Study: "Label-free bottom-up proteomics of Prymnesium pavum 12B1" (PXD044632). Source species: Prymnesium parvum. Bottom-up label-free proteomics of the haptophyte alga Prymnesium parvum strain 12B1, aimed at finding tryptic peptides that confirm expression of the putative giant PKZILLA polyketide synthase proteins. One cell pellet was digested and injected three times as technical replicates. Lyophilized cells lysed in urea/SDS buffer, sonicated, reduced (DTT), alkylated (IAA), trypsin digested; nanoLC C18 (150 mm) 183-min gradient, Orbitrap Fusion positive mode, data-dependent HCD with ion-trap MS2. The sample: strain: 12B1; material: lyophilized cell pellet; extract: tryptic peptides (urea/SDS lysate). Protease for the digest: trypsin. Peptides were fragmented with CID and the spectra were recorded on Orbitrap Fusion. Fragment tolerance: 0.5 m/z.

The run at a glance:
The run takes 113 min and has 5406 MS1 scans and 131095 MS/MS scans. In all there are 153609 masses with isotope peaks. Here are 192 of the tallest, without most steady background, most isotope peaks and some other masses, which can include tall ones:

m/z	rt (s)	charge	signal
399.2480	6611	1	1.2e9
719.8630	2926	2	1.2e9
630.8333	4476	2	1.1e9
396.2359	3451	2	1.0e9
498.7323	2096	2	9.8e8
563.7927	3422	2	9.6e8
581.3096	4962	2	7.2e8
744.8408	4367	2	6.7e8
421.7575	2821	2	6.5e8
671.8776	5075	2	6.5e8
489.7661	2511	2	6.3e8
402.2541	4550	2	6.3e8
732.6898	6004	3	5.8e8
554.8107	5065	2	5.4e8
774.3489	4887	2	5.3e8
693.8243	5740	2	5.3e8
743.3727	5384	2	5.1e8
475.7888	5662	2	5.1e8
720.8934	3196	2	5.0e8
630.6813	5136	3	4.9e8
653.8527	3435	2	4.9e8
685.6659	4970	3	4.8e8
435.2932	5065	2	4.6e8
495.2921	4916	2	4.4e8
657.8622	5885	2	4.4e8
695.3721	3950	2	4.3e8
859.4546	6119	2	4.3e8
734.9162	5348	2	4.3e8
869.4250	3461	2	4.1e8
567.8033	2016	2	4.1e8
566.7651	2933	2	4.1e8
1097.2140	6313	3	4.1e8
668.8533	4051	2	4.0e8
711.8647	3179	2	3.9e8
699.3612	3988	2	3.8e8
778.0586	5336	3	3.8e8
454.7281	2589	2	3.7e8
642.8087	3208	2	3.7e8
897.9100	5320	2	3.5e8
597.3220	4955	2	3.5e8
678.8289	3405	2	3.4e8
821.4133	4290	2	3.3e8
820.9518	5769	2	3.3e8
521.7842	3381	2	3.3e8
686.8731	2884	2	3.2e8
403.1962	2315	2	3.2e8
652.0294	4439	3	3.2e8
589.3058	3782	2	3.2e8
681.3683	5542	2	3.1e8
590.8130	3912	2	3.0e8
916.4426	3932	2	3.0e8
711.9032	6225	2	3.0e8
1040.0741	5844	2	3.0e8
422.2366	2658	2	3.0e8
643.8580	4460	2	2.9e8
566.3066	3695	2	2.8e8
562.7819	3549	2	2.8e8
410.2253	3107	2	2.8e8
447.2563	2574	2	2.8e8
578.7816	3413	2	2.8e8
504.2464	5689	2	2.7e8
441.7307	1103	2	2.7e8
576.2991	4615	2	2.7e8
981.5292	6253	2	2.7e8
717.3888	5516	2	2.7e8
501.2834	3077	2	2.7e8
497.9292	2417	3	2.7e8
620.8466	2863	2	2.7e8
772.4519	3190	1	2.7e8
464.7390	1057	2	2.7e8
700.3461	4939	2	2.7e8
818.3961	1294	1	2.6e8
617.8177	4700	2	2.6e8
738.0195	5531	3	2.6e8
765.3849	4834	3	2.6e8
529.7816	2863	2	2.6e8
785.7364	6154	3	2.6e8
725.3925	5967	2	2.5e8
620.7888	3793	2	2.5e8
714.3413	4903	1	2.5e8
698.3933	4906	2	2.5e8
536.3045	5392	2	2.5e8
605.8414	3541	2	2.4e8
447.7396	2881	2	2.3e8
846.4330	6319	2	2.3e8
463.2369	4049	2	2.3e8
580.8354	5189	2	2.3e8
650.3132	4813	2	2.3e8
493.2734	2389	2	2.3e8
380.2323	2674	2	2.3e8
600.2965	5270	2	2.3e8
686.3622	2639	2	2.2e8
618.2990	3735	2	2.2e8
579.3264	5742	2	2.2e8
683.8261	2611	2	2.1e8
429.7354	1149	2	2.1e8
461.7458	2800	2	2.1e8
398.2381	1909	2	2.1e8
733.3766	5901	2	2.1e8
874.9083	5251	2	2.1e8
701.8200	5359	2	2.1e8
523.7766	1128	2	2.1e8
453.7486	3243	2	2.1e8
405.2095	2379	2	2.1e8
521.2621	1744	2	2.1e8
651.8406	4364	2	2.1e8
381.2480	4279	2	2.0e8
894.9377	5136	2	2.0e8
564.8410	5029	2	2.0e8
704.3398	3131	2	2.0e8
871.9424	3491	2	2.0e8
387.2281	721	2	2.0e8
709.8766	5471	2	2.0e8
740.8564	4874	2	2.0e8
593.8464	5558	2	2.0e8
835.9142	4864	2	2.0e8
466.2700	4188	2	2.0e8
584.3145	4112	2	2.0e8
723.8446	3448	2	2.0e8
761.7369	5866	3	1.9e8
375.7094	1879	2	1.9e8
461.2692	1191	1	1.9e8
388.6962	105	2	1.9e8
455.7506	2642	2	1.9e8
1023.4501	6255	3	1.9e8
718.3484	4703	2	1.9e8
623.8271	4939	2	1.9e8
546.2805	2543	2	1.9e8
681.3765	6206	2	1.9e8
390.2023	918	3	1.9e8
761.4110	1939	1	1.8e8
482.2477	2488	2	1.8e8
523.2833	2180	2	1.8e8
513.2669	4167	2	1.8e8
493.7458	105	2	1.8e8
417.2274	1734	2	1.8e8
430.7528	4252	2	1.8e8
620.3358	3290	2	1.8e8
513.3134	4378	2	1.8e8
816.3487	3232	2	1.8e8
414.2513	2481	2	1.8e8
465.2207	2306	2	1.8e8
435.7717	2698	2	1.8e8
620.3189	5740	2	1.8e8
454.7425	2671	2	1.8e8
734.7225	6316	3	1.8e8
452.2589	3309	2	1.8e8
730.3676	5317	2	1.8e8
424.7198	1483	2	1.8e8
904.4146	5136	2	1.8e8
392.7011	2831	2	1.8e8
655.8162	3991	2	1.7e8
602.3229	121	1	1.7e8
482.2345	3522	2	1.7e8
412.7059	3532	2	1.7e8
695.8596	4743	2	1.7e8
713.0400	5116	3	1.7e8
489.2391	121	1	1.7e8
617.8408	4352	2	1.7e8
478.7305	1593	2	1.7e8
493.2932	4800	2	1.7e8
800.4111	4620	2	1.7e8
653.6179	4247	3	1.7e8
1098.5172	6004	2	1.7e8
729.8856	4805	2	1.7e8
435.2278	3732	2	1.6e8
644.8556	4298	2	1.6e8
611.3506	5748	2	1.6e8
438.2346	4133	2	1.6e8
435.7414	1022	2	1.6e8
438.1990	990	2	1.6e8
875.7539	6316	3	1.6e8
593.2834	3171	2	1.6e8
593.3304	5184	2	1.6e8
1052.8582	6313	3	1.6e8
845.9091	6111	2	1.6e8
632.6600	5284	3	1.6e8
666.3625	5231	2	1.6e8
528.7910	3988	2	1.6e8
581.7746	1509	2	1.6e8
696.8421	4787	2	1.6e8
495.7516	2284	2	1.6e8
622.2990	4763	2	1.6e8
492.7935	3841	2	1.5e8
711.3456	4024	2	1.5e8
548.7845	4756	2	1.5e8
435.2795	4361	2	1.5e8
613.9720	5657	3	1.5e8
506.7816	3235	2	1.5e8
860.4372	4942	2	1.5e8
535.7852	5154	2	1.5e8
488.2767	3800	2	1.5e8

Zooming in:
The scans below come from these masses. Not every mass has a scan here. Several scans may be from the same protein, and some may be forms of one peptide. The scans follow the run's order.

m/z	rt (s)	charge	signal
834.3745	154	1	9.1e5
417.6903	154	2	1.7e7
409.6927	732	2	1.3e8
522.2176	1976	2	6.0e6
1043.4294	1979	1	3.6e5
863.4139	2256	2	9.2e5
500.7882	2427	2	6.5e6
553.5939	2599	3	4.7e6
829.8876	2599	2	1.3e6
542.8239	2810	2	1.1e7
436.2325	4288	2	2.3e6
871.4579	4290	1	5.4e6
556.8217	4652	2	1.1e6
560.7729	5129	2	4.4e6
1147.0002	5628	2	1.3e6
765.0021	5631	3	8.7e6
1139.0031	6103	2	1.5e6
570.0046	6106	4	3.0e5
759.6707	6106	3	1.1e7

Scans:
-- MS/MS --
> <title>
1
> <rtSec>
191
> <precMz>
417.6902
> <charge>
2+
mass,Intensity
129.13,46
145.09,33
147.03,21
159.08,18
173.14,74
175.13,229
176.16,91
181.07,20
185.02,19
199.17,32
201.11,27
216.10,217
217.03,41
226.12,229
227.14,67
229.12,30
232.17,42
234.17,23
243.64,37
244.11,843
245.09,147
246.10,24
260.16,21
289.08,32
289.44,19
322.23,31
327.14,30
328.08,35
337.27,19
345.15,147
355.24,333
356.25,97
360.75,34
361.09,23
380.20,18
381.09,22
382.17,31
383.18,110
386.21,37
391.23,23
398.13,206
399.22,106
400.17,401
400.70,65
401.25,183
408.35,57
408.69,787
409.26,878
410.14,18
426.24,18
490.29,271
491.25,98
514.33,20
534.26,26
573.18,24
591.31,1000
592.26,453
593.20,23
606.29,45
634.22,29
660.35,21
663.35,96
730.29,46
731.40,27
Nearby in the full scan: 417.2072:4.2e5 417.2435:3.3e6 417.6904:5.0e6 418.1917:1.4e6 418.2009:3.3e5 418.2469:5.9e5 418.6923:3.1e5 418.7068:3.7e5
Annotation:
175.13 y1
322.23 y2
490.29 y4
591.31 y5
244.11 b2
345.15 b3
660.35 b6
226.12 b2-H2O
327.14 b3-H2O
328.08 b3-NH3
398.13 b4-H2O
216.10 a2
408.69 prec-H2O(2+)
491.25 y4 M+1
592.26 y5 M+1
Sequences that fit:
#1 NETAPM[+15.9949]R (95%)
From: Tr-type G domain-containing protein (AB1Y20_019518, A0AB34JRC3)

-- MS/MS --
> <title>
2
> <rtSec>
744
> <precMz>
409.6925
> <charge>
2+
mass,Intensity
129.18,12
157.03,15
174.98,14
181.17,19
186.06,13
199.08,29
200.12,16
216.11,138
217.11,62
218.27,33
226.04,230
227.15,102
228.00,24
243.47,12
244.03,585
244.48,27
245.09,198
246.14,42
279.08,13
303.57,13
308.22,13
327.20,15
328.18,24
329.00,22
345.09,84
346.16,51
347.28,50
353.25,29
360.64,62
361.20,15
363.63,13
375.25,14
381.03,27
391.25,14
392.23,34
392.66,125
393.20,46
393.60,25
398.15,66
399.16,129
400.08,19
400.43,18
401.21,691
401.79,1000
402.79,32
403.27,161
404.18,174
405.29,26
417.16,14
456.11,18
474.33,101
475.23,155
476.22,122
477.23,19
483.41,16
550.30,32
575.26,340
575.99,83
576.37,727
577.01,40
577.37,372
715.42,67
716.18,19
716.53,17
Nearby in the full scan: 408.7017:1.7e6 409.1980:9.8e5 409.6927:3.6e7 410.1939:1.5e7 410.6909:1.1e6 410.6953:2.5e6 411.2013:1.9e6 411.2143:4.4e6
Against scan 1, this peptide measures about 16.00 Da lighter. The peaks in common include scan 1's b2 and b3. Shifted by that mass: that scan's y4 to 474.33, y5 to 575.26.
Annotation:
403.27 y3
474.33 y4
575.26 y5
244.03 b2
345.09 b3
226.04 b2-H2O
328.18 b3-NH3
398.15 b4-H2O
399.16 b4-NH3
216.11 a2
400.08 b4-NH3 M+1
Sequences that fit:
#1 NETAPMR (85%)
From: Tr-type G domain-containing protein (AB1Y20_019518, A0AB34JRC3)

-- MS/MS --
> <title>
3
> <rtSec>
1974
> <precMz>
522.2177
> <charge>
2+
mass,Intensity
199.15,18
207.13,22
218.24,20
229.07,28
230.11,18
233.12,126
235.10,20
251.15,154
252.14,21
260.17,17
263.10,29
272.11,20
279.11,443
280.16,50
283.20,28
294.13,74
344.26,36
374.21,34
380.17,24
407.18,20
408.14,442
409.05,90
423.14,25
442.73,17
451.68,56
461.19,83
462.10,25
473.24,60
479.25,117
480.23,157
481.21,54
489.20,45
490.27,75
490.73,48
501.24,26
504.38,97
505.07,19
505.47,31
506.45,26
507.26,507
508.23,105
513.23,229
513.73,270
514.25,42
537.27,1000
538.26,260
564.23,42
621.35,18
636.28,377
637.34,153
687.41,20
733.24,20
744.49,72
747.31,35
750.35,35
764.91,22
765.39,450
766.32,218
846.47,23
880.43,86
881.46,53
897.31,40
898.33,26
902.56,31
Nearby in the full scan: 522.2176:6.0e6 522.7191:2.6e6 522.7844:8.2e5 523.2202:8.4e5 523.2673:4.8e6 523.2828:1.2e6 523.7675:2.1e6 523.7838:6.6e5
Annotation:
294.13 y2
423.14 y3
480.23 y4
537.27 y5
636.28 y6
765.39 y7
880.43 y8
279.11 b2
408.14 b3
507.26 b4
564.23 b5
621.35 b6
750.35 b7
897.31 b8
747.31 y7-H2O
489.20 b4-H2O
251.15 a2
380.17 a3
479.25 a4
513.23 prec-H2O(2+)
409.05 b3 M+1
481.21 y4 M+1
508.23 b4 M+1
538.26 y5 M+1
637.34 y6 M+1
766.32 y7 M+1
881.46 y8 M+1
898.33 b8 M+1
Sequences that fit:
#1 YDEVGGEM[+15.9949]K (99%)
From: Tr-type G domain-containing protein (AB1Y20_019518, A0AB34JRC3)

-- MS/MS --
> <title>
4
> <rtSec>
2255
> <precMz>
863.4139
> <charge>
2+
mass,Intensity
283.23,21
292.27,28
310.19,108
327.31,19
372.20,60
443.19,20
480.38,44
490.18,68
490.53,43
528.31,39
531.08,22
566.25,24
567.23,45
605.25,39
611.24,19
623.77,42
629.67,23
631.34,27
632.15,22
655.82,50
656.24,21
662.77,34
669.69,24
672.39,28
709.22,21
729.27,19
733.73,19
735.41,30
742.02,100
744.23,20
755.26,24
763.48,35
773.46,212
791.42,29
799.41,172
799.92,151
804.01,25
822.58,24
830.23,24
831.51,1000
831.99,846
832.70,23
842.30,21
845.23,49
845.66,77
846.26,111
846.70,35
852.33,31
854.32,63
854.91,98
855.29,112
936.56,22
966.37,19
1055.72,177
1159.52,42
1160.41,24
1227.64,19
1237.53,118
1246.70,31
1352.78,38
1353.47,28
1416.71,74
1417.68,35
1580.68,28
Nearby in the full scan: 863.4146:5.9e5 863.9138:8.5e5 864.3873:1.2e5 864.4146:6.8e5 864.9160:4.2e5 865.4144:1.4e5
Annotation:
310.19 y2
480.38 y4
567.23 y5
763.48 y7
655.82 y11(2+)
742.02 y13(2+)
1159.52 b10
1246.70 b11
1416.71 b13
292.27 y2-H2O
799.41 b7-NH3
855.29 prec-NH3(2+)
1160.41 b10 M+1
1417.68 b13 M+1
Sequences that fit:
#1 NETAPM[+15.9949]RM[+15.9949]PVSGIYK (99%)
From: Tr-type G domain-containing protein (AB1Y20_019518, A0AB34JRC3)

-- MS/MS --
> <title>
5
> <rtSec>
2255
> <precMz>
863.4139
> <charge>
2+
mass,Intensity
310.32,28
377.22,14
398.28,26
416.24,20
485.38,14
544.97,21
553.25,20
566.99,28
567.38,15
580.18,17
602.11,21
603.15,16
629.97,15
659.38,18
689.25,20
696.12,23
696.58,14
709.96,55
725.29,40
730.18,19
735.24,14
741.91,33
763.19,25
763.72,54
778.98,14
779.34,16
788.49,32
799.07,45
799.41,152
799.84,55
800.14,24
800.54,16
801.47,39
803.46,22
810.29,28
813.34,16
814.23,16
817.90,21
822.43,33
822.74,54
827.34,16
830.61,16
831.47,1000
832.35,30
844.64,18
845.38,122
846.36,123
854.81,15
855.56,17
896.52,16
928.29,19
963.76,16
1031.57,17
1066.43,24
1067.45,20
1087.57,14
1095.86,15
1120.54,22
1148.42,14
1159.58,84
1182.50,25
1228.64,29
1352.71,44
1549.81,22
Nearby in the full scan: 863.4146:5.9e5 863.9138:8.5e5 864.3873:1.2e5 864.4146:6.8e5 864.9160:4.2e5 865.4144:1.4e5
The same precursor as scan 4 and at about the same time. Recurring here: that scan's b10, y2 and y13(2+).
Annotation:
310.32 y2
1066.43 y9
741.91 y13(2+)
1159.58 b10
398.28 b4-H2O
799.41 b7-NH3
1228.64 b11-H2O
788.49 a7
1067.45 y9 M+1
Sequences that fit:
#1 NETAPM[+15.9949]RM[+15.9949]PVSGIYK (90%)
From: Tr-type G domain-containing protein (AB1Y20_019518, A0AB34JRC3)

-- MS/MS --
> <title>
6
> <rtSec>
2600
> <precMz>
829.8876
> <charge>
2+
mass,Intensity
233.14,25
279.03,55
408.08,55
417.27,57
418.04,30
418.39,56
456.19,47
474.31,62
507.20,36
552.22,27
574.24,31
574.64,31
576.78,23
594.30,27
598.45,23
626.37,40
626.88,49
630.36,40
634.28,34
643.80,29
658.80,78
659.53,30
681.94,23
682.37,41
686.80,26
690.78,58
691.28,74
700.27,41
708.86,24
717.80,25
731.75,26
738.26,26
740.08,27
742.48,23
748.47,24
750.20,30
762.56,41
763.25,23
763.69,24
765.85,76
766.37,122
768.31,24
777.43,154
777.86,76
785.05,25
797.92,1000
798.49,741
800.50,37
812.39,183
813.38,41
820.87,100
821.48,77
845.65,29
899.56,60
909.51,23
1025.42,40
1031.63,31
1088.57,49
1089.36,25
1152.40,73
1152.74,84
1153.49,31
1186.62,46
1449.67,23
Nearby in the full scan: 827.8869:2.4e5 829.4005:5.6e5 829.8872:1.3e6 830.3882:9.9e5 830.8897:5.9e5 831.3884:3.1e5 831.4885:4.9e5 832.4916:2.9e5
Compared with scan 3, this peptide measures about 615.34 Da heavier. Recurring here: that scan's b2, b3, b4 and b7. Moved by the same mass: scan 3's y2 to 909.51 (y7 here), y5 to 1152.74 (y10 here).
Annotation:
634.28 y5
762.56 y6
909.51 y7
1152.74 y10
576.78 y10(2+)
626.37 y11(2+)
279.03 b2
408.08 b3
507.20 b4
750.20 b7
1025.42 b9
820.87 prec-H2O(2+)
Sequences that fit:
#1 YDEVGGEM[+15.9949]KNM[+15.9949]LIK (99%)
From: Tr-type G domain-containing protein (AB1Y20_019518, A0AB34JRC3)

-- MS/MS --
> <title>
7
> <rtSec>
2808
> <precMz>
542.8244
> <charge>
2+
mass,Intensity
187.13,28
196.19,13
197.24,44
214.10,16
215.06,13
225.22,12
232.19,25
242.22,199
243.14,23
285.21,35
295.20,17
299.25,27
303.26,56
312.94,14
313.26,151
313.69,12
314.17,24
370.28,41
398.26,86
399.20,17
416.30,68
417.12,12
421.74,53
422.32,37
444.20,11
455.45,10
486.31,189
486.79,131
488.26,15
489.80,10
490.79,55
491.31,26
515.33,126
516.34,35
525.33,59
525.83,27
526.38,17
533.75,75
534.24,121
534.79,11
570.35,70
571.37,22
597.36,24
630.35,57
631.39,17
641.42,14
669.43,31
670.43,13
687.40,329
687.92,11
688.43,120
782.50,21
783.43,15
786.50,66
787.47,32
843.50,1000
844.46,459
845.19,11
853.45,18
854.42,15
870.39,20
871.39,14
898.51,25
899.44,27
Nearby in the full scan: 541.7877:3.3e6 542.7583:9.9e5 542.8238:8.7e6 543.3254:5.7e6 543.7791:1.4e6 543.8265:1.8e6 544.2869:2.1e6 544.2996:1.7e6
Annotation:
232.19 y2
303.26 y3
416.30 y4
515.33 y5
630.35 y6
687.40 y7
786.50 y8
843.50 y9
422.32 y9(2+)
486.31 y10(2+)
242.22 b2
299.25 b3
398.26 b4
570.35 b6
782.50 b8
285.21 y3-H2O
370.28 a4
399.20 b4 M+1
417.12 y4 M+1
516.34 y5 M+1
571.37 b6 M+1
631.39 y6 M+1
787.47 y8 M+1
844.46 y9 M+1
Sequences that fit:
#1 IKGVGDVIAGR (99%)
From: Tr-type G domain-containing protein (AB1Y20_019518, A0AB34JRC3)

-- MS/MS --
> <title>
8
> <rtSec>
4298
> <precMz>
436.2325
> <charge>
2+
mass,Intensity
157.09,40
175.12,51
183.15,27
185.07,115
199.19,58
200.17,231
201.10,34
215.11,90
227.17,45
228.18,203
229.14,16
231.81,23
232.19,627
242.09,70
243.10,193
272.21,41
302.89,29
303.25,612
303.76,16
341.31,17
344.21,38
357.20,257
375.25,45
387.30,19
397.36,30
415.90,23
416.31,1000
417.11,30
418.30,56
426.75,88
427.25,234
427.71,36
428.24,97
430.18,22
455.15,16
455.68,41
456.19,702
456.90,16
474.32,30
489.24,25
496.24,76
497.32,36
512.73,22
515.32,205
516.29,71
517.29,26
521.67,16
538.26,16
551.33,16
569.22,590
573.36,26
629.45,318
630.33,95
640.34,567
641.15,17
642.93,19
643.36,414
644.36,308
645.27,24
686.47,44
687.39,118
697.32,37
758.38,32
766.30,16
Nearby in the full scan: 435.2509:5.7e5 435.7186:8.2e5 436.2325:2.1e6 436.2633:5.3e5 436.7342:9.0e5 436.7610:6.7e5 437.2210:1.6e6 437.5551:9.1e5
Against scan 7, the neutral mass is about 213.18 Da lighter. The peaks in common include that scan's y2, y3, y4, y5, y6 and y7. Shifted by that mass: that scan's b4 to 185.07 (b2 here), b6 to 357.20 (b4 here), b8 to 569.22 (b6 here).
Annotation:
175.12 y1
232.19 y2
303.25 y3
416.31 y4
515.32 y5
630.33 y6
687.39 y7
344.21 y7(2+)
185.07 b2
242.09 b3
357.20 b4
456.19 b5
569.22 b6
640.34 b7
697.32 b8
215.11 y2-NH3
551.33 b6-H2O
427.25 prec-H2O(2+)
417.11 y4 M+1
516.29 y5 M+1
641.15 b7 M+1
Sequences that fit:
#1 [+27.9949]-GVGDVIAGR (90%)
From: Tr-type G domain-containing protein (AB1Y20_019518, A0AB34JRC3)

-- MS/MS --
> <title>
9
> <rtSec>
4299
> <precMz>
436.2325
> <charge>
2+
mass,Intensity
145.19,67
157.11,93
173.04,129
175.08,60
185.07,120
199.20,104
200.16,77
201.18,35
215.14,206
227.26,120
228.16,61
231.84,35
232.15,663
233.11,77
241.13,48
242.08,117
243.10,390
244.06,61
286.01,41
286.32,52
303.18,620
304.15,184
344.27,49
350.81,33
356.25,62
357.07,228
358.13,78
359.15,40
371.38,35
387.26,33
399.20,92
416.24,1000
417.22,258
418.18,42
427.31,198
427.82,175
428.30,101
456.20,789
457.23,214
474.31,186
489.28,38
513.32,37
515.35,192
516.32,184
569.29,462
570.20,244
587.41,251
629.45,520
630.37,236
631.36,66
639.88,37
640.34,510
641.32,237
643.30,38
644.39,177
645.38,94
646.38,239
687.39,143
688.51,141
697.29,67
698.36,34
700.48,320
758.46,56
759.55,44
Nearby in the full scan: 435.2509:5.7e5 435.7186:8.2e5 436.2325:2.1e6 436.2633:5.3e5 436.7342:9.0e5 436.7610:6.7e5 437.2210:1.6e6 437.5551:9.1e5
Same precursor as scan 8 and at about the same time. The peaks in common include scan 8's y1, y2, y3, y4, y5, y6, y7 and y7(2+).
Annotation:
175.08 y1
232.15 y2
303.18 y3
416.24 y4
515.35 y5
630.37 y6
687.39 y7
344.27 y7(2+)
185.07 b2
242.08 b3
357.07 b4
456.20 b5
569.29 b6
640.34 b7
697.29 b8
215.14 y2-NH3
399.20 y4-NH3
157.11 a2 or y1-H2O
427.31 prec-H2O(2+)
358.13 b4 M+1
417.22 y4 M+1
457.23 b5 M+1
631.36 y6 M+1
641.32 b7 M+1
698.36 b8 M+1
Sequences that fit:
#1 [+27.9949]-GVGDVIAGR (90%)
From: Tr-type G domain-containing protein (AB1Y20_019518, A0AB34JRC3)

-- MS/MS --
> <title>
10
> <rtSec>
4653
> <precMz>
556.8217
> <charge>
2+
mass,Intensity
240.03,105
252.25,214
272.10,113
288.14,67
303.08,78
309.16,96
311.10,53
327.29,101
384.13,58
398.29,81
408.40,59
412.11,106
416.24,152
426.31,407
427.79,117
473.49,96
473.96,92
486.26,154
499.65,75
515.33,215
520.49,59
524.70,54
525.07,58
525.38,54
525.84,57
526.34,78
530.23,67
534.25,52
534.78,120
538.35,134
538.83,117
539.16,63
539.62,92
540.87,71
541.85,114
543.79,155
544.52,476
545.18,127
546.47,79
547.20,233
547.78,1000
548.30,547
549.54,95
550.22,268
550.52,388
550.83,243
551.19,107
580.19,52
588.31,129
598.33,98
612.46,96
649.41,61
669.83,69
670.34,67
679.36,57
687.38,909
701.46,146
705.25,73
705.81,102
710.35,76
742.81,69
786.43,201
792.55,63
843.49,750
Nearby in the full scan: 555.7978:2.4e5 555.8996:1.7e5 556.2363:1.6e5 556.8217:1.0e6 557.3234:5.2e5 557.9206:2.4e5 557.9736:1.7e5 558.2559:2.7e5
Against scan 7, the neutral mass is about 27.99 Da heavier. Shared peaks include that scan's y3, y4, y5, y7, y8, y9 and y10(2+). Shifted by that mass: scan 7's b3 to 327.29, b4 to 426.31, b6 to 598.33.
Annotation:
303.08 y3
416.24 y4
515.33 y5
687.38 y7
786.43 y8
843.49 y9
486.26 y10(2+)
327.29 b3
426.31 b4
598.33 b6
670.34 y7-NH3
252.25 b2-H2O
309.16 b3-H2O
408.40 b4-H2O
679.36 b7-H2O
792.55 b8-H2O
398.29 a4 or y4-H2O
547.78 prec-H2O(2+)
Sequences that fit:
#1 [+27.9949]-IKGVGDVIAGR (85%)
From: Tr-type G domain-containing protein (AB1Y20_019518, A0AB34JRC3)

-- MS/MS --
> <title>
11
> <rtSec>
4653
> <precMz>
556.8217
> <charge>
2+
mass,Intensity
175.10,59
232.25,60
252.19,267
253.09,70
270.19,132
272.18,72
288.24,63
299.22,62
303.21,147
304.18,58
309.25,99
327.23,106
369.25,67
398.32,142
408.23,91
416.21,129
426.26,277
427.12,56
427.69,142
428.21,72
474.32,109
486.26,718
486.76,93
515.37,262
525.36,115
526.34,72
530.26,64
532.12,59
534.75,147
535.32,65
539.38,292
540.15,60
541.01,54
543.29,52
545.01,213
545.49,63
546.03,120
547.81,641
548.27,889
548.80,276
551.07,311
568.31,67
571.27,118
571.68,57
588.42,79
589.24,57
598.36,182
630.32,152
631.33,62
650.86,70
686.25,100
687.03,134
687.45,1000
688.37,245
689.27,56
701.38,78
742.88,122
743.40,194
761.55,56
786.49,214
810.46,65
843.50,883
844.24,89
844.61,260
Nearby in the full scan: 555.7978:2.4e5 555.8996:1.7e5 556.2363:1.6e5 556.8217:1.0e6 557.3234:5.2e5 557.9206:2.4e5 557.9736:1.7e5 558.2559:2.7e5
The same precursor as scan 10 and at about the same time. Shared peaks include scan 10's b6, y3, y4, y5, y7, y8, y9 and y10(2+).
Annotation:
175.10 y1
232.25 y2
303.21 y3
416.21 y4
515.37 y5
630.32 y6
687.45 y7
786.49 y8
843.50 y9
486.26 y10(2+)
270.19 b2
327.23 b3
426.26 b4
598.36 b6
810.46 b8
252.19 b2-H2O
309.25 b3-H2O
408.23 b4-H2O
299.22 a3
398.32 a4 or y4-H2O
548.27 prec-H2O(2+)
427.12 b4 M+1
631.33 y6 M+1
688.37 y7 M+1
Sequences that fit:
#1 [+27.9949]-IKGVGDVIAGR (85%)
From: Tr-type G domain-containing protein (AB1Y20_019518, A0AB34JRC3)

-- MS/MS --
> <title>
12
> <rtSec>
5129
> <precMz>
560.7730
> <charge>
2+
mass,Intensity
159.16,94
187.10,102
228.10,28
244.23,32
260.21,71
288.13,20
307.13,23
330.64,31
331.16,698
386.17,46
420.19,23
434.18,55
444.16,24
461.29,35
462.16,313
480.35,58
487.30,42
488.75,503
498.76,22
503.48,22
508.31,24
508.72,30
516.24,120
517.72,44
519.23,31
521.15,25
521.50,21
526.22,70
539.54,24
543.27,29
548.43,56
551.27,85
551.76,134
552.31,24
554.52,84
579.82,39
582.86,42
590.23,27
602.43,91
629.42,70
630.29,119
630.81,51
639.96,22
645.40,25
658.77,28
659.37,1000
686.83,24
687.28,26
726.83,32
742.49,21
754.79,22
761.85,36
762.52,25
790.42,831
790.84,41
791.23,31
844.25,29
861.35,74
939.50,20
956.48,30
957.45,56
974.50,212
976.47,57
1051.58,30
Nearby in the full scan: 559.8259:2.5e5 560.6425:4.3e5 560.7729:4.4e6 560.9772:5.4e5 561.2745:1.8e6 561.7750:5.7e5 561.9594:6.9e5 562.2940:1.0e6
Annotation:
260.21 y2
487.30 y4
602.43 y5
659.37 y6
790.42 y7
976.47 y8
488.75 y8(2+)
331.16 b3
462.16 b4
519.23 b5
861.35 b8
974.50 b9
444.16 b4-H2O
844.25 b8-NH3
956.48 b9-H2O
957.45 b9-NH3
434.18 a4
551.76 prec-H2O(2+)
159.16 imm W
Sequences that fit:
#1 SGWMGDNLLK (99%)
From: Tr-type G domain-containing protein (AB1Y20_019518, A0AB34JRC3)

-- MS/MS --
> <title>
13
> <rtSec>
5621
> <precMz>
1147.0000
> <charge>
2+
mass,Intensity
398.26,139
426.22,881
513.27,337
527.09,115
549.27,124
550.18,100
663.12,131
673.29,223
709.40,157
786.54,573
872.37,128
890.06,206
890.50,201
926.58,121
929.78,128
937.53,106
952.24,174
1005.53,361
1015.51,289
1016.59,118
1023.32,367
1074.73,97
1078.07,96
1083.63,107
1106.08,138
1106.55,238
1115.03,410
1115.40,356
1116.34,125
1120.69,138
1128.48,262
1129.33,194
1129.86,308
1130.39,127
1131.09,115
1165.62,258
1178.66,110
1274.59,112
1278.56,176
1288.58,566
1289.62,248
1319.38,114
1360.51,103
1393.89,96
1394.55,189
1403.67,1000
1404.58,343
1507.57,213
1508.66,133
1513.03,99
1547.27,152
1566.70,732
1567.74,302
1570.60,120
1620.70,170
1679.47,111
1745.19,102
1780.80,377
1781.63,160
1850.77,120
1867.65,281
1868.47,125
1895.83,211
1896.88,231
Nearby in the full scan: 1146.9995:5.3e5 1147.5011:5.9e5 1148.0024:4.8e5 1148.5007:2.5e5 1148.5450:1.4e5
Annotation:
426.22 y4
673.29 y6
786.54 y7
1015.51 y9
1128.48 y10
1288.58 y11
1403.67 y12
1566.70 y13
1780.80 y15
1895.83 y16
398.26 b3
890.50 b7
1005.53 b8
1165.62 b9
1278.56 b10
1507.57 b12
1620.70 b13
1867.65 b15
709.40 b6-H2O
872.37 b7-H2O
1850.77 b15-NH3
513.27 y5 or b4
1016.59 y9 M+1
1129.33 y10 M+1
1289.62 y11 M+1
1404.58 y12 M+1
1508.66 b12 M+1
1567.74 y13 M+1
1781.63 y15 M+1
1868.47 b15 M+1
1896.88 y16 M+1
Sequences that fit:
#1 M[+15.9949]HIDTLYDC[+57.0215]LNDLC[+57.0215]SPPGR (98%)
From: Tr-type G domain-containing protein (AB1Y20_019518, A0AB34JRC3)

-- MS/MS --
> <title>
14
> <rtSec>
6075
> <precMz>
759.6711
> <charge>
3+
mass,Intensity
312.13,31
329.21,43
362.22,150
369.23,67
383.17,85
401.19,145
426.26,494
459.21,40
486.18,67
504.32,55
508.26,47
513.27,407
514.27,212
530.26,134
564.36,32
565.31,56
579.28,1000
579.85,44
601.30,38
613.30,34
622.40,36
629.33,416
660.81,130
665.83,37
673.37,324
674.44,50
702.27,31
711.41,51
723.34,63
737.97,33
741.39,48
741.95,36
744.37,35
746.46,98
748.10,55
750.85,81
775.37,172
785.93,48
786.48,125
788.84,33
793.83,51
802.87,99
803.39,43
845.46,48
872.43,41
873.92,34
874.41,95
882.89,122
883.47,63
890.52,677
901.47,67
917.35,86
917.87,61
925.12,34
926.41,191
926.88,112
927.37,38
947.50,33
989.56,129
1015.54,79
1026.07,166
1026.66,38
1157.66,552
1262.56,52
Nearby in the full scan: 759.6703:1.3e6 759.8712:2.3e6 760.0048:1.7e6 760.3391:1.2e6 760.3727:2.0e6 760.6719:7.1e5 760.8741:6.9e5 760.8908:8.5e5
Compared with scan 13, the neutral mass is about 15.99 Da lighter. Shared peaks include that scan's y4, y6, y7 and y9. Shifted by that mass: scan 13's b7 to 874.41, b8 to 989.56, b10 to 1262.56.
Annotation:
329.21 y3
426.26 y4
513.27 y5
673.37 y6
786.48 y7
901.47 y8
1015.54 y9
508.26 y9(2+)
702.27 y12(2+)
711.41 b6
874.41 b7
989.56 b8
1262.56 b10
746.46 b12(2+)
802.87 b13(2+)
882.89 b14(2+)
926.41 b15(2+)
873.92 b14-H2O(2+)
917.35 b15-H2O(2+)
674.44 y6 M+1
Sequences that fit:
#1 MHIDTLYDC[+57.0215]LNDLC[+57.0215]SPPGR (99%)
From: Tr-type G domain-containing protein (AB1Y20_019518, A0AB34JRC3)

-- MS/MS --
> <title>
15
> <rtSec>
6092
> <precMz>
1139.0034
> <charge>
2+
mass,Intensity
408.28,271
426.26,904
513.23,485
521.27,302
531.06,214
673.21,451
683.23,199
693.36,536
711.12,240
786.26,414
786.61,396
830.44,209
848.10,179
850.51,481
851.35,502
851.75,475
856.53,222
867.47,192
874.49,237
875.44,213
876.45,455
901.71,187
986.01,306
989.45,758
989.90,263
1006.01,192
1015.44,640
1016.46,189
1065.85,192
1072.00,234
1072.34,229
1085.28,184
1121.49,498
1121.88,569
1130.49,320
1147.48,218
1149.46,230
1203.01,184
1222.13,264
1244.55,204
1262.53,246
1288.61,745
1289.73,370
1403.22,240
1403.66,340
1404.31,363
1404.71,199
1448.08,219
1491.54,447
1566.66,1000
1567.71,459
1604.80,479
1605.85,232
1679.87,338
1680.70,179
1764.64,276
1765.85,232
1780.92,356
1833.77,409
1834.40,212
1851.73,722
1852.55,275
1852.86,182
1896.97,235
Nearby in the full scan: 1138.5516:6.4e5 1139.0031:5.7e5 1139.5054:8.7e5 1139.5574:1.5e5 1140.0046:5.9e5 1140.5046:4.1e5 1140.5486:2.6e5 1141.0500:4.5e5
Same neutral mass as scan 14, at another charge and at about the same time. Recurring here: that scan's b8, b10, y4, y5, y6, y7, y8 and y9.
Annotation:
426.26 y4
513.23 y5
673.21 y6
786.26 y7
901.71 y8
1015.44 y9
1288.61 y11
1403.66 y12
1566.66 y13
1679.87 y14
1780.92 y15
711.12 b6
874.49 b7
989.45 b8
1149.46 b9
1262.53 b10
1491.54 b12
1604.80 b13
1764.64 b14
1851.73 b15
408.28 y4-H2O
693.36 b6-H2O
856.53 b7-H2O
1244.55 b10-H2O
1833.77 b15-H2O
683.23 a6
1016.46 y9 M+1
1289.73 y11 M+1
1567.71 y13 M+1
1605.85 b13 M+1
1680.70 y14 M+1
1852.55 b15 M+1
Sequences that fit:
#1 MHIDTLYDC[+57.0215]LNDLC[+57.0215]SPPGR (99%)
From: Tr-type G domain-containing protein (AB1Y20_019518, A0AB34JRC3)

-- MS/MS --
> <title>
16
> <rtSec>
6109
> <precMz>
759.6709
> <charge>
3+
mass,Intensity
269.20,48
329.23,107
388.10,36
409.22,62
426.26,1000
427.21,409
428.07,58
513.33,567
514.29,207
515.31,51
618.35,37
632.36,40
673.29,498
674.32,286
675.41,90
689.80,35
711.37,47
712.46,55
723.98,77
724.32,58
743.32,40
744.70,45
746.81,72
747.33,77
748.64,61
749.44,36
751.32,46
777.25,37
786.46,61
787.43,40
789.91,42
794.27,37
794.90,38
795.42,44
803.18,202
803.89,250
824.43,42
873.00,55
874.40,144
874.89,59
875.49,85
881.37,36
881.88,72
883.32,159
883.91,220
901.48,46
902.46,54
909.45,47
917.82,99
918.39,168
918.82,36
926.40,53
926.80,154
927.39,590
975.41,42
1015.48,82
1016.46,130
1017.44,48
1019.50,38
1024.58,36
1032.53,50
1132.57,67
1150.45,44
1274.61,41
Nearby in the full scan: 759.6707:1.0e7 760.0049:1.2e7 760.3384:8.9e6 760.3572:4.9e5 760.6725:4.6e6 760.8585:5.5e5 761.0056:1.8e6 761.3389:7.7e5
The same precursor as scan 14. The peaks in common include scan 14's b15(2+), y3, y4, y5, y6, y7, y8 and y9.
Annotation:
329.23 y3
426.26 y4
513.33 y5
673.29 y6
786.46 y7
901.48 y8
1015.48 y9
269.20 b2
711.37 b6
874.40 b7
803.18 b13(2+)
926.80 b15(2+)
409.22 y4-NH3
883.32 b14(2+) or y8-H2O
917.82 b15-H2O(2+) or b15-NH3(2+)
514.29 y5 M+1
674.32 y6 M+1
787.43 y7 M+1
Sequences that fit:
#1 MHIDTLYDC[+57.0215]LNDLC[+57.0215]SPPGR (99%)
From: Tr-type G domain-containing protein (AB1Y20_019518, A0AB34JRC3)

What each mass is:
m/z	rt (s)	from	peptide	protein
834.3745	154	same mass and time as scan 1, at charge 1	NETAPM[+15.9949]R	Tr-type G domain-containing protein (A0AB34JRC3)
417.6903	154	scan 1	NETAPM[+15.9949]R	Tr-type G domain-containing protein (A0AB34JRC3)
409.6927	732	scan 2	NETAPMR	Tr-type G domain-containing protein (A0AB34JRC3)
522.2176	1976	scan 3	YDEVGGEM[+15.9949]K	Tr-type G domain-containing protein (A0AB34JRC3)
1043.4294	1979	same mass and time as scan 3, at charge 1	YDEVGGEM[+15.9949]K	Tr-type G domain-containing protein (A0AB34JRC3)
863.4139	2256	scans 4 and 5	NETAPM[+15.9949]RM[+15.9949]PVSGIYK	Tr-type G domain-containing protein (A0AB34JRC3)
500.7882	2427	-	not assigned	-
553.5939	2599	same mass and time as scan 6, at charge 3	YDEVGGEM[+15.9949]KNM[+15.9949]LIK	Tr-type G domain-containing protein (A0AB34JRC3)
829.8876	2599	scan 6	YDEVGGEM[+15.9949]KNM[+15.9949]LIK	Tr-type G domain-containing protein (A0AB34JRC3)
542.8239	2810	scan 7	IKGVGDVIAGR	Tr-type G domain-containing protein (A0AB34JRC3)
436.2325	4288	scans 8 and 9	[+27.9949]-GVGDVIAGR	Tr-type G domain-containing protein (A0AB34JRC3)
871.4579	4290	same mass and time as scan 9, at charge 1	[+27.9949]-GVGDVIAGR	Tr-type G domain-containing protein (A0AB34JRC3)
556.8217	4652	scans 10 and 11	[+27.9949]-IKGVGDVIAGR	Tr-type G domain-containing protein (A0AB34JRC3)
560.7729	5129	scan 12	SGWMGDNLLK	Tr-type G domain-containing protein (A0AB34JRC3)
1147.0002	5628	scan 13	M[+15.9949]HIDTLYDC[+57.0215]LNDLC[+57.0215]SPPGR	Tr-type G domain-containing protein (A0AB34JRC3)
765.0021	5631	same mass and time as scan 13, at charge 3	M[+15.9949]HIDTLYDC[+57.0215]LNDLC[+57.0215]SPPGR	Tr-type G domain-containing protein (A0AB34JRC3)
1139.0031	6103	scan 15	MHIDTLYDC[+57.0215]LNDLC[+57.0215]SPPGR	Tr-type G domain-containing protein (A0AB34JRC3)
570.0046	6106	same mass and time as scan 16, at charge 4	MHIDTLYDC[+57.0215]LNDLC[+57.0215]SPPGR	Tr-type G domain-containing protein (A0AB34JRC3)
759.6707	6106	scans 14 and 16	MHIDTLYDC[+57.0215]LNDLC[+57.0215]SPPGR	Tr-type G domain-containing protein (A0AB34JRC3)

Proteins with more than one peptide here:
- Scans 1, 2, 3, 4, 5, 6, 7, 8, 9, 10, 11, 12, 13, 14, 15 and 16: 8 peptides of Tr-type G domain-containing protein (AB1Y20_019518, A0AB34JRC3). These scans cover residues 177-190, 208-217 and 237-281 of its 478 residues.